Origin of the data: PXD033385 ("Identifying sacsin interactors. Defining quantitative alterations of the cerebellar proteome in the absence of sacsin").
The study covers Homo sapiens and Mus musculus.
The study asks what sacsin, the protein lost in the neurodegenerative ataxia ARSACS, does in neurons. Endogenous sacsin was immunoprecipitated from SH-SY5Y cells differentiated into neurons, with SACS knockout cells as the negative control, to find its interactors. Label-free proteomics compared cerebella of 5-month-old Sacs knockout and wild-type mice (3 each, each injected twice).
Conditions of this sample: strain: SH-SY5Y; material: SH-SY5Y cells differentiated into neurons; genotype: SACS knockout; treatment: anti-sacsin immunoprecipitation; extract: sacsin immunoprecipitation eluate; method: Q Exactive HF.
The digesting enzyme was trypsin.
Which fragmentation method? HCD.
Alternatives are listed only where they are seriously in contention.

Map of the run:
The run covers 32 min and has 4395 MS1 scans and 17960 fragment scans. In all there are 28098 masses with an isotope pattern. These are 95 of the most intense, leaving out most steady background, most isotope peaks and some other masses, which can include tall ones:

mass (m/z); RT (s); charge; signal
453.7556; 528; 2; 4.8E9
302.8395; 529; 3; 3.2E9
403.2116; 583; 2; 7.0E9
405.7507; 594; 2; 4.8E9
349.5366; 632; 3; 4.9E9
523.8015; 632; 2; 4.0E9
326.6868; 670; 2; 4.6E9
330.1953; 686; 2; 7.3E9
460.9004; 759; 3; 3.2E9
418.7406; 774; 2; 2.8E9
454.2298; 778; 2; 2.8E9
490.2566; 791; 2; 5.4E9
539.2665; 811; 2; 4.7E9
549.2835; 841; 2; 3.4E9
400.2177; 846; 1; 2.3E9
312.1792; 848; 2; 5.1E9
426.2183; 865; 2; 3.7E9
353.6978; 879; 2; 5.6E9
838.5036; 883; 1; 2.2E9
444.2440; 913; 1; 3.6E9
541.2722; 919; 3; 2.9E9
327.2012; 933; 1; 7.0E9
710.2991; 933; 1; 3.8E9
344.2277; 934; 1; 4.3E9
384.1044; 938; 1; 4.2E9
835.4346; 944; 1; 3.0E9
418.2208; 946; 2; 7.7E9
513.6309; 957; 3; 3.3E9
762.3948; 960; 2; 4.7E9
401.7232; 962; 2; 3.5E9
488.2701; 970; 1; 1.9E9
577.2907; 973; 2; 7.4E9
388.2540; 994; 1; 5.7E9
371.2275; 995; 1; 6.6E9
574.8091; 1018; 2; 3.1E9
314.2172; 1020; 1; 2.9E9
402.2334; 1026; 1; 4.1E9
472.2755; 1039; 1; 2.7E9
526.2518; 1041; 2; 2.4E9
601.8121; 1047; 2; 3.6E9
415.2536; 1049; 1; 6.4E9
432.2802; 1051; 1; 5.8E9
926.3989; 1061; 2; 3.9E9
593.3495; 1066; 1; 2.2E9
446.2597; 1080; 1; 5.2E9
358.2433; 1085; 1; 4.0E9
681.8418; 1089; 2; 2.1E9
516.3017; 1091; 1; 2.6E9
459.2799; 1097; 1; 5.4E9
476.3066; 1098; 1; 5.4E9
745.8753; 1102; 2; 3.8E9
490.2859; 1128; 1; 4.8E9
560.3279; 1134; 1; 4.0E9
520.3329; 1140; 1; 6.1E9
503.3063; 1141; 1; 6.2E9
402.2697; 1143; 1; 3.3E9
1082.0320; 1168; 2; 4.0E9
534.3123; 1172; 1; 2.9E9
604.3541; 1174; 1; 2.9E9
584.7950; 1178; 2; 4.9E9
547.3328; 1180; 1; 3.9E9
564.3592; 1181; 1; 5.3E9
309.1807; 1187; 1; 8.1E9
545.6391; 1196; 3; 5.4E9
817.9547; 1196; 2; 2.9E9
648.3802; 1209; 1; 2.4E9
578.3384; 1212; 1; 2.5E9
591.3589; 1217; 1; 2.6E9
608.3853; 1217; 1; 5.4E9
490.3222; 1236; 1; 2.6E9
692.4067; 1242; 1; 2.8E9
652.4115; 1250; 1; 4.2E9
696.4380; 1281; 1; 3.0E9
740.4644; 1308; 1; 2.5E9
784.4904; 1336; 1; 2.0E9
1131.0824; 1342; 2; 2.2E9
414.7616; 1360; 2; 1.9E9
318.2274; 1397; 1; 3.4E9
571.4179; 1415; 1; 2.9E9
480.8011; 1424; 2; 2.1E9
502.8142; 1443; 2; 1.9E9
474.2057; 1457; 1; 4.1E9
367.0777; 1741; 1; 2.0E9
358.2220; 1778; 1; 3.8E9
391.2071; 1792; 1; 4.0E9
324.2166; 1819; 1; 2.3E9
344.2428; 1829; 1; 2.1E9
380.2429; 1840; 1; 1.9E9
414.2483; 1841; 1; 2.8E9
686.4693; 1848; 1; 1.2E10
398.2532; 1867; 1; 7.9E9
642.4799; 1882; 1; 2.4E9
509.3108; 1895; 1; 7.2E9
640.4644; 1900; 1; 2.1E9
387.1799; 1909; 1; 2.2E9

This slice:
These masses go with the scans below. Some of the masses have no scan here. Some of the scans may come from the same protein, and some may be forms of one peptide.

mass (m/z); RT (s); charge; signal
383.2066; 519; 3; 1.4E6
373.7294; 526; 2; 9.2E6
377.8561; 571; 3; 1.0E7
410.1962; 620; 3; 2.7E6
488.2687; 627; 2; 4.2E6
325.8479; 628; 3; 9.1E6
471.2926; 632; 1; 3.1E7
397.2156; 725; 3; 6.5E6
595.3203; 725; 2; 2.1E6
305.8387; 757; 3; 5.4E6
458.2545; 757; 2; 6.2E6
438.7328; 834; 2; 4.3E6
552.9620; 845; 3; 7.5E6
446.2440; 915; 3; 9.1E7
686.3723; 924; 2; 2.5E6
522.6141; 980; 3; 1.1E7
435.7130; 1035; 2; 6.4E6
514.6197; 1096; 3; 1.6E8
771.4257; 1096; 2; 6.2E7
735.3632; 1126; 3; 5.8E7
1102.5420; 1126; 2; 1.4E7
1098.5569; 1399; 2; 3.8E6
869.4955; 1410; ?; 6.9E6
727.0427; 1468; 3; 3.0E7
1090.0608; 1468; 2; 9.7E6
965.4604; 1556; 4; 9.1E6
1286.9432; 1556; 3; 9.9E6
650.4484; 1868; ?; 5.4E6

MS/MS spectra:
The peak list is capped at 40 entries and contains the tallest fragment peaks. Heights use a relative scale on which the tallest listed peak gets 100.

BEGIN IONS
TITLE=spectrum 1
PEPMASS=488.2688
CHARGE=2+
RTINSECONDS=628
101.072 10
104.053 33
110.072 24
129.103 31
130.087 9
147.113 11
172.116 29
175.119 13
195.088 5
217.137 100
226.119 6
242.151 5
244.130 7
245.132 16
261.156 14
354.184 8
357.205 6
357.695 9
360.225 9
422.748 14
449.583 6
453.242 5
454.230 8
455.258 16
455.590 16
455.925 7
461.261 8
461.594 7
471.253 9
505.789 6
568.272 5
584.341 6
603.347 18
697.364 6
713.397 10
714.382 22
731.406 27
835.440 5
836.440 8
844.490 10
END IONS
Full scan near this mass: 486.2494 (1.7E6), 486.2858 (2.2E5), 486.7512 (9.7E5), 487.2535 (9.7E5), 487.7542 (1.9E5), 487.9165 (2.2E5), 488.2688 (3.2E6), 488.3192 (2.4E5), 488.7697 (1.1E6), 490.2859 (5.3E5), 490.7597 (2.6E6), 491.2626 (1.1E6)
Call: MLQDKVNK, 99%
Protein: Kinectin (KTN1, Q86UP2)
Assignments: y1 = 147.113 | y2 = 261.156 | y3 = 360.225 | y5 = 603.347 | y6 = 731.406 | y7 = 844.490 | y7(2+) = 422.748 | b2 = 245.132 | y1-18 = 129.103 | y1-17 = 130.087 | y2-17 = 244.130 | y6-18 = 713.397 | y6-17 = 714.382 | y6-18(2+) = 357.205 | y6-17(2+) = 357.695 | b6-18 = 697.364 | a2 = 217.137 | int(LQ) = 242.151 | immonium Q = 101.072 | immonium M = 104.053

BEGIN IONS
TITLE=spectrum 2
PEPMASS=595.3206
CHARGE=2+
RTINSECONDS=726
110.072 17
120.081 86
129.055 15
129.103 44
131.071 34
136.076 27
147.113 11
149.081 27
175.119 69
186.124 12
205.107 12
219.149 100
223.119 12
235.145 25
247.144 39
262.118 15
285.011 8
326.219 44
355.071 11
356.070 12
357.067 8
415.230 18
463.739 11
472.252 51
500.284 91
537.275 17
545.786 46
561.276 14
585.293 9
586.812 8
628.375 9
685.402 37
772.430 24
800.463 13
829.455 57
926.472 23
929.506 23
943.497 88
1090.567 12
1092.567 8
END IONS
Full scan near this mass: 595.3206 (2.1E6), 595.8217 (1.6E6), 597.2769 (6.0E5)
Call: VFNGSGKPIDR, 99%
Protein: V-type proton ATPase subunit B, brain isoform (ATP6V1B2, P21281)
Assignments: y1 = 175.119 | y4 = 500.284 | y5 = 628.375 | y6 = 685.402 | y7 = 772.430 | y8 = 829.455 | y8(2+) = 415.230 | y9 = 943.497 | y9(2+) = 472.252 | y10 = 1090.567 | y10(2+) = 545.786 | b2 = 247.144 | y9-17 = 926.472 | y9-17(2+) = 463.739 | y10-17(2+) = 537.275 | a2 = 219.149 | p-17(2+) = 586.812 | int(GK) = 186.124 | int(FN) = 262.118 | immonium F = 120.081

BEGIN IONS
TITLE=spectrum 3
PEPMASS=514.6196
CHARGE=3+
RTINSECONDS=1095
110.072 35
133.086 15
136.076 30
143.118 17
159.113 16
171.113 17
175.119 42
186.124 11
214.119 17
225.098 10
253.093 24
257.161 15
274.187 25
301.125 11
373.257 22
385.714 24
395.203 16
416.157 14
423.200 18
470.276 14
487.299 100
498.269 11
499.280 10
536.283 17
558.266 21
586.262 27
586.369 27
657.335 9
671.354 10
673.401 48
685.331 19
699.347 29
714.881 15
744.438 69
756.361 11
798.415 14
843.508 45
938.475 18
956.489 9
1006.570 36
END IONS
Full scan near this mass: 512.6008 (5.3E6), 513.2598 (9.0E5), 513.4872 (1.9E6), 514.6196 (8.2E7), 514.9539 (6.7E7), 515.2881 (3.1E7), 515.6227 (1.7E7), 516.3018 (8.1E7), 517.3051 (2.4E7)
Call: LGIDHYVASVNVVR, 99%
Protein: Rho GTPase-activating protein 36 (ARHGAP36, Q6ZRI8)
Assignments: y1 = 175.119 | y2 = 274.187 | y3 = 373.257 | y4 = 487.299 | y5 = 586.369 | y6 = 673.401 | y7 = 744.438 | y8 = 843.508 | y9 = 1006.570 | y13(2+) = 714.881 | b2 = 171.113 | b5 = 536.283 | b6 = 699.347 | b7 = 798.415 | b9 = 956.489 | y2-17 = 257.161 | y4-17 = 470.276 | b9-18 = 938.475 | a2 = 143.118 | a6 = 671.354 | int(VN-28) = 186.124 | int(VN) = 214.119 | int(DH-28) = 225.098 | int(DH) = 253.093 | int(DHY) = 416.157 | int(GIDH) = 423.200 | immonium H = 110.072 | immonium Y = 136.076

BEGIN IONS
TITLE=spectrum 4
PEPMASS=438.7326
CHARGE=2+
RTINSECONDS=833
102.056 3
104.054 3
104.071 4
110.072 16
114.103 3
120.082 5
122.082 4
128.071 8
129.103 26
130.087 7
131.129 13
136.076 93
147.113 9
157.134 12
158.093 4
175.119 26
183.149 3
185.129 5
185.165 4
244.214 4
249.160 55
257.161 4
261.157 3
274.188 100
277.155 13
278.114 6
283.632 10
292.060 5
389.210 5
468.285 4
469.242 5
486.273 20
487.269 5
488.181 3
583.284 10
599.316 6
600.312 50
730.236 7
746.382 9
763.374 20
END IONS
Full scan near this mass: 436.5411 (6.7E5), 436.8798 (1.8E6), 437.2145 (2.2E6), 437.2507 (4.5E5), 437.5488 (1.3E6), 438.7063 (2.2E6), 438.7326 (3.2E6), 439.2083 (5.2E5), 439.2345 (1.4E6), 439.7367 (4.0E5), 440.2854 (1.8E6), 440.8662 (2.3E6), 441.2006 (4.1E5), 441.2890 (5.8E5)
Call: LYNPDVR, 99%
Protein: A disintegrin and metalloproteinase with thrombospondin motifs 9 (ADAMTS9, Q9P2N4) (or a close relative)
Assignments: y1 = 175.119 | y2 = 274.188 | y3 = 389.210 | y4 = 486.273 | y5 = 600.312 | y6 = 763.374 | b2 = 277.155 | y1-17 = 158.093 | y2-17 = 257.161 | y4-17 = 469.242 | y5-17 = 583.284 | a2 = 249.160 | int(YN) = 278.114 | immonium Y = 136.076

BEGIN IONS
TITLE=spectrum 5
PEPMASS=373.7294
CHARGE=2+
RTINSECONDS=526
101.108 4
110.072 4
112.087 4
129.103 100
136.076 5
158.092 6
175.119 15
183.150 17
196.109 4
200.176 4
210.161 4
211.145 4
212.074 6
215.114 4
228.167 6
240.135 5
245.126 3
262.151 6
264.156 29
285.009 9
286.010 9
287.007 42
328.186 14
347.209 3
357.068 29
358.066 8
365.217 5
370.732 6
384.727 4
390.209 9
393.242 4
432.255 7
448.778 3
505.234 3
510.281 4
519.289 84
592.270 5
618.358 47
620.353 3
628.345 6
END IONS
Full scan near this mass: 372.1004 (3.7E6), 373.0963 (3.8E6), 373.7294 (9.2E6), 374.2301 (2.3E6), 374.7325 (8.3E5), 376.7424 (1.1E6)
Call: KVSSIGR, 99%
Protein: Type 1 phosphatidylinositol 4,5-bisphosphate 4-phosphatase (PIP4P1, Q86T03)
Assignments: y1 = 175.119 | y4 = 432.255 | y5 = 519.289 | y6 = 618.358 | y1-17 = 158.092 | y2-17 = 215.114 | b2-18 = 210.161 | b2-17 = 211.145 | a1 = 101.108 | a2 = 200.176 | p-17(2+) = 365.217 | immonium R-17 = 112.087

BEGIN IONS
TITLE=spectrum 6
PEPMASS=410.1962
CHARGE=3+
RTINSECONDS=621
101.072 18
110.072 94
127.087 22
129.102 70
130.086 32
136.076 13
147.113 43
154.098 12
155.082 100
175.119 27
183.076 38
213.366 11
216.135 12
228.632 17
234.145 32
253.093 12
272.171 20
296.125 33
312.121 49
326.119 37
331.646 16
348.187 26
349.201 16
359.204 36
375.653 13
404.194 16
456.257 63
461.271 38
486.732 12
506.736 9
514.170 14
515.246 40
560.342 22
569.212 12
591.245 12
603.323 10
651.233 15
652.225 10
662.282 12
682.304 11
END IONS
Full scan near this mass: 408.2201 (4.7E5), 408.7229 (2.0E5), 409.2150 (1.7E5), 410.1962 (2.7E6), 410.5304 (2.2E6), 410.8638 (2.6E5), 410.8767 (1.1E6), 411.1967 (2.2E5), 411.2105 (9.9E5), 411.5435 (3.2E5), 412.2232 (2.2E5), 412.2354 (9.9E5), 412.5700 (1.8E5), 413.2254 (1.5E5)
Call: QAGC[+57.0215]DHVLNSK, 99%
Protein: A disintegrin and metalloproteinase with thrombospondin motifs 9 (ADAMTS9, Q9P2N4) (or a close relative)
Assignments: y1 = 147.113 | y2 = 234.145 | y3 = 348.187 | y4 = 461.271 | y5 = 560.342 | y6(2+) = 349.201 | y8(2+) = 486.732 | y9(2+) = 515.246 | y1-18 = 129.102 | y1-17 = 130.086 | y2-18 = 216.135 | b2-17 = 183.076 | b5-18 = 514.170 | b6-18 = 651.233 | b6-18(2+) = 326.119 | b7-18(2+) = 375.653 | a1 = 101.072 | p-18(3+) = 404.194 | int(DH) = 253.093 | immonium H = 110.072

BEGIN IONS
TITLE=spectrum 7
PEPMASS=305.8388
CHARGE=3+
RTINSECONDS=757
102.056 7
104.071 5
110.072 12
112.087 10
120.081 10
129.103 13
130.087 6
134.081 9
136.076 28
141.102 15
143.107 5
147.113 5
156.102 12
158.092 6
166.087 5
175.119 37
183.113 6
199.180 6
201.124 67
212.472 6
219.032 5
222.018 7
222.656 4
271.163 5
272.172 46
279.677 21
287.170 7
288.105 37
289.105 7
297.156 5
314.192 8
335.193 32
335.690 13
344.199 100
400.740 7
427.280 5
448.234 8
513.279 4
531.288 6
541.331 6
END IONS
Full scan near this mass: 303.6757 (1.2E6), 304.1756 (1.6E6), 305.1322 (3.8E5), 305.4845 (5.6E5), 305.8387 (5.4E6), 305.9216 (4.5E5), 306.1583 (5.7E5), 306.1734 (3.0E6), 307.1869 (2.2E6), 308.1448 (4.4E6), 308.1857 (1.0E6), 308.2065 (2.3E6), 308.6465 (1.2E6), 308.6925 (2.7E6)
Call: DIENLRR, 99%
Protein: Kinectin (KTN1, Q86UP2)
Assignments: y1 = 175.119 | y3(2+) = 222.656 | y4(2+) = 279.677 | y5(2+) = 344.199 | y6(2+) = 400.740 | y1-17 = 158.092 | y2-17 = 314.192 | y3-17 = 427.280 | y4-17(2+) = 271.163 | y5-18(2+) = 335.193 | a2 = 201.124 | int(ENLR) = 513.279 | immonium E = 102.056 | immonium R-17 = 112.087

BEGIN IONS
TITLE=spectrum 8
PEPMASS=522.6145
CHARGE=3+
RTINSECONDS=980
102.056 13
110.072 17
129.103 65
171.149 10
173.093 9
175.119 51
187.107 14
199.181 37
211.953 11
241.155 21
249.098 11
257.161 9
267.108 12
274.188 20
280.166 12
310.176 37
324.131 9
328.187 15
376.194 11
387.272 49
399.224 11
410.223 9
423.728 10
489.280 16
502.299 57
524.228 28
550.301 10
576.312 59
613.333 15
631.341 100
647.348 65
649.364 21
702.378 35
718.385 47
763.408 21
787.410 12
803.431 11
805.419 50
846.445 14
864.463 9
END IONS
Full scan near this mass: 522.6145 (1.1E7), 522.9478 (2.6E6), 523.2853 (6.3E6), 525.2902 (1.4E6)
Call: LIEHGVNTAEDLVR, 99%
Protein: Cytokine receptor-like factor 3 (CRLF3, Q8IUI8)
Assignments: y1 = 175.119 | y2 = 274.188 | y3 = 387.272 | y4 = 502.299 | y5 = 631.341 | y6 = 702.378 | y7 = 803.431 | b5 = 550.301 | b6 = 649.364 | b7 = 763.408 | b8 = 864.463 | y2-17 = 257.161 | y5-18 = 613.333 | b8-18 = 846.445 | b8-18(2+) = 423.728 | a2 = 199.181 | int(TA) = 173.093 | int(EH-18) = 249.098 | int(EH) = 267.108 | int(EHG) = 324.131 | int(DLV) = 328.187 | immonium E = 102.056 | immonium H = 110.072

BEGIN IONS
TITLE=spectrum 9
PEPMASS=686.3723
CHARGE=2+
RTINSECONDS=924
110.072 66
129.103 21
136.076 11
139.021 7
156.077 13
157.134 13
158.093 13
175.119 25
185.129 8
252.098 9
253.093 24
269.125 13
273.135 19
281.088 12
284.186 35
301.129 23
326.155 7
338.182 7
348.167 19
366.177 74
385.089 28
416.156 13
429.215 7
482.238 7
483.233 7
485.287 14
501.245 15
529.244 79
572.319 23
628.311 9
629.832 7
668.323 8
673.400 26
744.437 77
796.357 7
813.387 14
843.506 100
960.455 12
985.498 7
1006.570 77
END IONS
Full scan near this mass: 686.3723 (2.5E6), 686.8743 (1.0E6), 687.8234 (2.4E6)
Relative to scan 3, the neutral mass is about 170.11 Da lighter. The peaks in common include that scan's y1, y6, y7, y8 and y9. Shifted by that mass, divided by the ion's charge: that scan's b5 to 366.177 (b3 here), b6 to 529.244 (b4 here), b7 to 628.311 (b5 here), y13(2+) to 629.832 (y11(2+) here).
Call: IDHYVASVNVVR, 99%
Protein: Rho GTPase-activating protein 36 (ARHGAP36, Q6ZRI8)
Assignments: y1 = 175.119 | y6 = 673.400 | y7 = 744.437 | y8 = 843.506 | y9 = 1006.570 | y10(2+) = 572.319 | y11(2+) = 629.832 | b3 = 366.177 | b4 = 529.244 | b5 = 628.311 | y1-17 = 158.093 | b3-18 = 348.167 | a3 = 338.182 | a4 = 501.245 | int(DH) = 253.093 | int(HY-28) = 273.135 | int(HY) = 301.129 | int(DHY) = 416.156 | immonium H = 110.072 | immonium Y = 136.076

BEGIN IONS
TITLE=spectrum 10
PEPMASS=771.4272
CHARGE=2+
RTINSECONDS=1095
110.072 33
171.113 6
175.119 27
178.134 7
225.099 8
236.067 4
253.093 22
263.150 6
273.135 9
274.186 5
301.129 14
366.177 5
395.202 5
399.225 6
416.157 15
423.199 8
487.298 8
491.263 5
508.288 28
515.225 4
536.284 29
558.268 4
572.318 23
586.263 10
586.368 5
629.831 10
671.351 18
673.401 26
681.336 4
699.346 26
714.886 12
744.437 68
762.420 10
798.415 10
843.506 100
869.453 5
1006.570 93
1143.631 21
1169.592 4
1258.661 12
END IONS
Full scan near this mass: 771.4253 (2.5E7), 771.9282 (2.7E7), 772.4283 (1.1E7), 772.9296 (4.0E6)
The same neutral mass as scan 3, at another charge and at about the same time. The peaks in common include scan 3's y2, y4, y5, y6, y7, y8, y9 and y13(2+).
Call: LGIDHYVASVNVVR, 99%
Protein: Rho GTPase-activating protein 36 (ARHGAP36, Q6ZRI8)
Assignments: y1 = 175.119 | y2 = 274.186 | y4 = 487.298 | y5 = 586.368 | y6 = 673.401 | y7 = 744.437 | y8 = 843.506 | y9 = 1006.570 | y10 = 1143.631 | y10(2+) = 572.318 | y11 = 1258.661 | y11(2+) = 629.831 | y13(2+) = 714.886 | b2 = 171.113 | b4 = 399.225 | b5 = 536.284 | b6 = 699.346 | b7 = 798.415 | b8 = 869.453 | b11 = 1169.592 | b6-18 = 681.336 | a5 = 508.288 | a6 = 671.351 | p-18(2+) = 762.420 | int(DH-28) = 225.099 | int(DH) = 253.093 | int(HY-28) = 273.135 | int(HY) = 301.129 | int(IDH) = 366.177 | int(DHY) = 416.157 | int(GIDH) = 423.199 | int(DHYV) = 515.225 | immonium H = 110.072

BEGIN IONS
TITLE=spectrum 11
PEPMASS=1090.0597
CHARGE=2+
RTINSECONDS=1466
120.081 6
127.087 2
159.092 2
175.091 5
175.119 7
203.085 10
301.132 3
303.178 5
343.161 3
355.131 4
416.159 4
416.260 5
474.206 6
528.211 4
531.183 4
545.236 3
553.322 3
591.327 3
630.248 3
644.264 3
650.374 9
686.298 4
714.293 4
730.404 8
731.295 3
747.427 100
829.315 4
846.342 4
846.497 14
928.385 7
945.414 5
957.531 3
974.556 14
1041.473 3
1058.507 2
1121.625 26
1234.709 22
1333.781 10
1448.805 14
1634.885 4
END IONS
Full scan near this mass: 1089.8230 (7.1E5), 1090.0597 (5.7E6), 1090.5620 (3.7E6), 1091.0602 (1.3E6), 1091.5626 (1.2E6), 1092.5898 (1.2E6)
Call: AMIDNWDVLFQVPPHIQR, 99%
Protein: Rho GTPase-activating protein 36 (ARHGAP36, Q6ZRI8)
Assignments: y1 = 175.119 | y2 = 303.178 | y3 = 416.260 | y4 = 553.322 | y5 = 650.374 | y6 = 747.427 | y7 = 846.497 | y8 = 974.556 | y9 = 1121.625 | y10 = 1234.709 | y11 = 1333.781 | y12 = 1448.805 | y13 = 1634.885 | b2 = 203.085 | b5 = 545.236 | b7 = 846.342 | b8 = 945.414 | b9 = 1058.507 | y6-17 = 730.404 | y8-17 = 957.531 | b5-17 = 528.211 | b6-17 = 714.293 | b7-17 = 829.315 | b8-17 = 928.385 | b9-17 = 1041.473 | a2 = 175.091 | int(NW) = 301.132 | int(IDN) = 343.161 | int(DNW) = 416.159 | int(MIDN) = 474.206 | int(DNWD) = 531.183 | immonium F = 120.081 | immonium W = 159.092

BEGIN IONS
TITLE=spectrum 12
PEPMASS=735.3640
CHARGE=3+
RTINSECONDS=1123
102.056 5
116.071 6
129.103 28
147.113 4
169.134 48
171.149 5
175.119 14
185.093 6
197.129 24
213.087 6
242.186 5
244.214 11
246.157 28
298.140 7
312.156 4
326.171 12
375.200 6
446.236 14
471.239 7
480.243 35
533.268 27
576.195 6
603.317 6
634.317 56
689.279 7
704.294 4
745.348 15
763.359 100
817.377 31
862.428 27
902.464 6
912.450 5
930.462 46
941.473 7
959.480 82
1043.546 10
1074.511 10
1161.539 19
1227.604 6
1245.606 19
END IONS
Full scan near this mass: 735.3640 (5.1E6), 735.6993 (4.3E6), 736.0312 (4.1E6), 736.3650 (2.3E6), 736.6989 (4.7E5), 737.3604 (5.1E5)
Call: IKMEEDALLSDPVETSAEAR, 99%
Protein: Rho GTPase-activating protein 36 (ARHGAP36, Q6ZRI8)
Assignments: y1 = 175.119 | y2 = 246.157 | y3 = 375.200 | y4 = 446.236 | y5 = 533.268 | y6 = 634.317 | y7 = 763.359 | y8 = 862.428 | y9 = 959.480 | y9(2+) = 480.243 | y10 = 1074.511 | y11 = 1161.539 | b2 = 242.186 | b7 = 817.377 | b8 = 930.462 | b9 = 1043.546 | b11 = 1245.606 | y7-18 = 745.348 | y9-18 = 941.473 | y9-18(2+) = 471.239 | b8-18 = 912.450 | b11-18 = 1227.604 | a8 = 902.464 | int(PV-28) = 169.134 | int(DP-28) = 185.093 | int(PV) = 197.129 | int(DP) = 213.087 | int(DPV) = 312.156 | int(PVE) = 326.171 | immonium E = 102.056

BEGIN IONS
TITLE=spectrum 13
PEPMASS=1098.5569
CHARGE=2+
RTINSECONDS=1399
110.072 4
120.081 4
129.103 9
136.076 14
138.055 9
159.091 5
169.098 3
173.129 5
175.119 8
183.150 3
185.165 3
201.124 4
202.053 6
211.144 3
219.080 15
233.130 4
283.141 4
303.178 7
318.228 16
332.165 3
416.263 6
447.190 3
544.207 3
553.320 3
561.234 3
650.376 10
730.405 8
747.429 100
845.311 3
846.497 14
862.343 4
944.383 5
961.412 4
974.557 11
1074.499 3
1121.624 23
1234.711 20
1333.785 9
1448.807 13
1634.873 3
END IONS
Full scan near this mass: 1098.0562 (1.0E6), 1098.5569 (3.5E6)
Call: AM[+15.9949]IDNWDVLFQVPPHIQR with an M+1 precursor, 99%
Protein: Rho GTPase-activating protein 36 (ARHGAP36, Q6ZRI8)
Assignments: y1 = 175.119 | y2 = 303.178 | y3 = 416.263 | y4 = 553.320 | y5 = 650.376 | y6 = 747.429 | y7 = 846.497 | y8 = 974.557 | y9 = 1121.624 | y10 = 1234.711 | y11 = 1333.785 | y12 = 1448.807 | y13 = 1634.873 | b2 = 219.080 | b3 = 332.165 | b4 = 447.190 | b5 = 561.234 | b7 = 862.343 | b8 = 961.412 | b9 = 1074.499 | y6-17 = 730.405 | b5-17 = 544.207 | b7-17 = 845.311 | b8-17 = 944.383 | immonium H = 110.072 | immonium F = 120.081 | immonium W = 159.091

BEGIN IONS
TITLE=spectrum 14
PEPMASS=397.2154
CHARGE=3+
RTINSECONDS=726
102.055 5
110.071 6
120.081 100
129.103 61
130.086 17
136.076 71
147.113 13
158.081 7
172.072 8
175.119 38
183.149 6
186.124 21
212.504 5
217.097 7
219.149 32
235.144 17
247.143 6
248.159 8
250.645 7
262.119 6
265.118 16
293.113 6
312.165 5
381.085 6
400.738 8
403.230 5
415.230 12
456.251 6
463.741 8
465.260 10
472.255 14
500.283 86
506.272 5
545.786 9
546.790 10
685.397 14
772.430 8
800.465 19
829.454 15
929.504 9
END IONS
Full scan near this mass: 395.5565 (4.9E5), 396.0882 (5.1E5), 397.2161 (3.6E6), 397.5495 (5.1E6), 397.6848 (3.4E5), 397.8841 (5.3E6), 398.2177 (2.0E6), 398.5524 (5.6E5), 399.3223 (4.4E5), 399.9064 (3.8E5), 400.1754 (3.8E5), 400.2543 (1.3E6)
Same neutral mass as scan 2, at another charge and at about the same time. Recurring here: that scan's y1, y4, y6, y7, y8, y8(2+), y9(2+) and y10(2+).
Call: VFNGSGKPIDR, 99%
Protein: V-type proton ATPase subunit B, brain isoform (ATP6V1B2, P21281)
Assignments: y1 = 175.119 | y3 = 403.230 | y4 = 500.283 | y4(2+) = 250.645 | y6 = 685.397 | y7 = 772.430 | y8 = 829.454 | y8(2+) = 415.230 | y9(2+) = 472.255 | y10(2+) = 545.786 | b2 = 247.143 | y9-17(2+) = 463.741 | a2 = 219.149 | int(NG) = 172.072 | int(GK) = 186.124 | int(FN) = 262.119 | immonium F = 120.081

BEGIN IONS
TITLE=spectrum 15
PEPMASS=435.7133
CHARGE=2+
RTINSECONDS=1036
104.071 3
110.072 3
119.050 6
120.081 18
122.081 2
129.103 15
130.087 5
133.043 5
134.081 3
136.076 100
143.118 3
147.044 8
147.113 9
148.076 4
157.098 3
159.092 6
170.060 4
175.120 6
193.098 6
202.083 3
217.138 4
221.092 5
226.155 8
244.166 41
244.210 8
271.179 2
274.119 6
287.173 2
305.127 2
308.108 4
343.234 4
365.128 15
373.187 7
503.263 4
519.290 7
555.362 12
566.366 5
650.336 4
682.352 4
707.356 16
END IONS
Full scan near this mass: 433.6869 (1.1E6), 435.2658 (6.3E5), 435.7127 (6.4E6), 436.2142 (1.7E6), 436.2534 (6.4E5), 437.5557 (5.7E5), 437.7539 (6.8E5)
Call: YGFC[+57.0215]VPK, 99%
Protein: A disintegrin and metalloproteinase with thrombospondin motifs 9 (ADAMTS9, Q9P2N4)
Assignments: y1 = 147.113 | y2 = 244.166 | y3 = 343.234 | y4 = 503.263 | y5 = 650.336 | y6 = 707.356 | b2 = 221.092 | y1-18 = 129.103 | y1-17 = 130.087 | y2-18 = 226.155 | a2 = 193.098 | int(FC[+57.0215]) = 308.108 | int(GFC[+57.0215]) = 365.128 | immonium F = 120.081 | immonium C(cam) = 133.043 | immonium Y = 136.076

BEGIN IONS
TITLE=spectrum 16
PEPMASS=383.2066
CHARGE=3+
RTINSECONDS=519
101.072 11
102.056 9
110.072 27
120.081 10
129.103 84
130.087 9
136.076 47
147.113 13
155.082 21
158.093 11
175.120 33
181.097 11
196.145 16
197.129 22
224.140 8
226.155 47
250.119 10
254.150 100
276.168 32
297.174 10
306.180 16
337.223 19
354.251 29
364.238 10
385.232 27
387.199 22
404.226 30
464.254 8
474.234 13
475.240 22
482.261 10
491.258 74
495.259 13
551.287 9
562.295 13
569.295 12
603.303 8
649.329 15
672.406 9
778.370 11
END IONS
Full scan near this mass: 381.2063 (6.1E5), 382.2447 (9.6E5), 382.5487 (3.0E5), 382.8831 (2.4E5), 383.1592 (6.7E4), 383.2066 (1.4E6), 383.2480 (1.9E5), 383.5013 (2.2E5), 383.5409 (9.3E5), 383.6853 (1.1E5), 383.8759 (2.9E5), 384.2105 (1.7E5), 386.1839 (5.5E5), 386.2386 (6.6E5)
Call: QIKESASQTR, 99%
Protein: Cytokine receptor-like factor 3 (CRLF3, Q8IUI8)
Assignments: y1 = 175.120 | y2 = 276.168 | y3 = 404.226 | y4 = 491.258 | y5 = 562.295 | y6 = 649.329 | y7 = 778.370 | y1-17 = 158.093 | y3-17 = 387.199 | y4-17 = 474.234 | b2-18 = 224.140 | b4-17 = 482.261 | b5-17 = 569.295 | a1 = 101.072 | immonium E = 102.056

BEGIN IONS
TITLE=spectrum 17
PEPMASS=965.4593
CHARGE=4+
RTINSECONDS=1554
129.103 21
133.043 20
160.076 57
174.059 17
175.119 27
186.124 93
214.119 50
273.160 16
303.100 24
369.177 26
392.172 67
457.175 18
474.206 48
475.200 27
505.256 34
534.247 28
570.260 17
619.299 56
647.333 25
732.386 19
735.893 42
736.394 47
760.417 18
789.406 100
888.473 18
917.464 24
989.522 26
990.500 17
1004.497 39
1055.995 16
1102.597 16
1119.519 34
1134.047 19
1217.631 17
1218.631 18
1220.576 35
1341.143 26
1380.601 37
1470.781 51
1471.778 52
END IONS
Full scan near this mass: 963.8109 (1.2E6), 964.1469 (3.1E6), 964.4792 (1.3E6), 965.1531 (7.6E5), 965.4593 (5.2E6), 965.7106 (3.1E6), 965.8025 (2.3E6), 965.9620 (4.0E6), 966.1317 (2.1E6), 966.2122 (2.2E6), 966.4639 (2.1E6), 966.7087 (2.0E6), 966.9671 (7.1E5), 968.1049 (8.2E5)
Call: [+42.0106]-MEATLEQHLEDTMKNPSIVGVLC[+57.0215]TDSQGLNLGC[+57.0215]R, 90%
Protein: Ragulator complex protein LAMTOR5 (LAMTOR5, O43504)
Assignments: y1 = 175.119 | y3 = 392.172 | y4 = 505.256 | y5 = 619.299 | y6 = 732.386 | y7 = 789.406 | y8 = 917.464 | y9 = 1004.497 | y10 = 1119.519 | y11 = 1220.576 | y12 = 1380.601 | b1 = 174.059 | b2 = 303.100 | b18(2+) = 1055.995 | b20(2+) = 1134.047 | b4-18 = 457.175 | b5-18 = 570.260 | immonium C(cam) = 133.043

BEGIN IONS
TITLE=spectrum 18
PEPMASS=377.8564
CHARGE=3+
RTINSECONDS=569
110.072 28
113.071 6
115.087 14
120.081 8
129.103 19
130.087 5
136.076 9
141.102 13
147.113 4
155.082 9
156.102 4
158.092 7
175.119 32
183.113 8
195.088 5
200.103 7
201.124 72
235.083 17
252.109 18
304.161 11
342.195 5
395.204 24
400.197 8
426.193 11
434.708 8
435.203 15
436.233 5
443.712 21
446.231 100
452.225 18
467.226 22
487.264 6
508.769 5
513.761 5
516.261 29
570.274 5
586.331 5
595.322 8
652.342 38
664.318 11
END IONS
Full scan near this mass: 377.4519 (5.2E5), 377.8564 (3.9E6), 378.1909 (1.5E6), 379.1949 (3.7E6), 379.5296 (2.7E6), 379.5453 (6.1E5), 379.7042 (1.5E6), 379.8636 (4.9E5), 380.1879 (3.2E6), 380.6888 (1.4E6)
Call: DLNHGKYER, 99%
Protein: ATP-binding cassette sub-family D member 3 (ABCD3, P28288)
Assignments: y1 = 175.119 | y2 = 304.161 | y3 = 467.226 | y4 = 595.322 | y5 = 652.342 | y6(2+) = 395.204 | y7(2+) = 452.225 | y8(2+) = 508.769 | y1-17 = 158.092 | y7-17(2+) = 443.712 | a2 = 201.124 | int(HG) = 195.088 | int(NH) = 252.109 | immonium H = 110.072 | immonium Y = 136.076

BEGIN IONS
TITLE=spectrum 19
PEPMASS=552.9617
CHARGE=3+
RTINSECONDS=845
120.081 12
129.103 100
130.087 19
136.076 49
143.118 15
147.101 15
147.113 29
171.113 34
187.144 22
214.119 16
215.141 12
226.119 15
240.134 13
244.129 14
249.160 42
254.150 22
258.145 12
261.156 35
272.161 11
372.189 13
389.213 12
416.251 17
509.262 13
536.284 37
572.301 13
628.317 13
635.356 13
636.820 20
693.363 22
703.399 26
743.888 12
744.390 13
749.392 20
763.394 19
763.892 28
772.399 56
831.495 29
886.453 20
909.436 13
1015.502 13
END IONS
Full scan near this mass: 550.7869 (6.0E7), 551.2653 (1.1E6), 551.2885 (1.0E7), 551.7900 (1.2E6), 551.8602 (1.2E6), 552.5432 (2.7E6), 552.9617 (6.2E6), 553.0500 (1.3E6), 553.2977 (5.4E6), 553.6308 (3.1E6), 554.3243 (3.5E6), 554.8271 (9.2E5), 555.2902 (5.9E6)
Call: IGTLEKEHNVFQNK, 99%
Protein: Kinectin (KTN1, Q86UP2)
Assignments: y1 = 147.113 | y2 = 261.156 | y3 = 389.213 | y4 = 536.284 | y5 = 635.356 | y6 = 749.392 | y7 = 886.453 | y8 = 1015.502 | y9(2+) = 572.301 | y10(2+) = 636.820 | y11(2+) = 693.363 | y12(2+) = 743.888 | y13(2+) = 772.399 | b2 = 171.113 | b3 = 272.161 | y1-18 = 129.103 | y1-17 = 130.087 | y2-17 = 244.129 | y3-17 = 372.189 | y13-18(2+) = 763.394 | y13-17(2+) = 763.892 | b3-18 = 254.150 | a2 = 143.118 | int(TL-28) = 187.144 | int(NV) = 214.119 | int(TL) = 215.141 | int(EK-18) = 240.134 | int(EK) = 258.145 | immonium F = 120.081 | y12(2+) isotope = 744.390

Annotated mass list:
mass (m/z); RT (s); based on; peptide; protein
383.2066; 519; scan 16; QIKESASQTR; CRLF3
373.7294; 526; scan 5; KVSSIGR; PIP4P1
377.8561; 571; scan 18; DLNHGKYER; ABCD3
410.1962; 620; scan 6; QAGC[+57.0215]DHVLNSK; ADAMTS9 (or a close relative)
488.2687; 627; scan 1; MLQDKVNK; KTN1
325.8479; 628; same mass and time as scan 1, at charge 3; MLQDKVNK; KTN1
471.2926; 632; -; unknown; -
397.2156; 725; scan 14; VFNGSGKPIDR; ATP6V1B2
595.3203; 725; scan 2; VFNGSGKPIDR; ATP6V1B2
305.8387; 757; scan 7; DIENLRR; KTN1
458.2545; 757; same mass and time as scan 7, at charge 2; DIENLRR; KTN1
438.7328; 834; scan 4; LYNPDVR; ADAMTS9 (or a close relative)
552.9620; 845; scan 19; IGTLEKEHNVFQNK; KTN1
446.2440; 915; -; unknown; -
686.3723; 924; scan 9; IDHYVASVNVVR; ARHGAP36
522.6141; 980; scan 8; LIEHGVNTAEDLVR; CRLF3
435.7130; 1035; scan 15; YGFC[+57.0215]VPK; ADAMTS9
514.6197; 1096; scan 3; LGIDHYVASVNVVR; ARHGAP36
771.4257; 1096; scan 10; LGIDHYVASVNVVR; ARHGAP36
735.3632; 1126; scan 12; IKMEEDALLSDPVETSAEAR; ARHGAP36
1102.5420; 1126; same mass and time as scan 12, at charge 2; IKMEEDALLSDPVETSAEAR; ARHGAP36
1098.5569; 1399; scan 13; AM[+15.9949]IDNWDVLFQVPPHIQR with an M+1 precursor; ARHGAP36
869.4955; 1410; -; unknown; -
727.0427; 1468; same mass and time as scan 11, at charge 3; AMIDNWDVLFQVPPHIQR; ARHGAP36
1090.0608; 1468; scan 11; AMIDNWDVLFQVPPHIQR; ARHGAP36
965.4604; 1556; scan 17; [+42.0106]-MEATLEQHLEDTMKNPSIVGVLC[+57.0215]TDSQGLNLGC[+57.0215]R; LAMTOR5
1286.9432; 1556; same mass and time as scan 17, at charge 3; [+42.0106]-MEATLEQHLEDTMKNPSIVGVLC[+57.0215]TDSQGLNLGC[+57.0215]R; LAMTOR5
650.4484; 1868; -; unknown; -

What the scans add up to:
- Scans 1, 7 and 19: 3 peptides of Kinectin (KTN1, Q86UP2). These scans cover residues 380-393, 1049-1056 and 1198-1204 of its 1357 residues.
- Scans 3, 9, 10, 11, 12 and 13: 4 peptides of Rho GTPase-activating protein 36 (ARHGAP36, Q6ZRI8). These scans cover residues 403-434 and 464-483 of its 547 residues.
- Scans 4, 6 and 15: 3 peptides of A disintegrin and metalloproteinase with thrombospondin motifs 9 (ADAMTS9, Q9P2N4). These scans cover residues 574-580, 726-736 and 859-865 of its 1935 residues. 2 of the peptides could also come from a close relative.
- Scans 8 and 16: 2 peptides of Cytokine receptor-like factor 3 (CRLF3, Q8IUI8). These scans cover residues 43-52 and 98-111 of its 442 residues.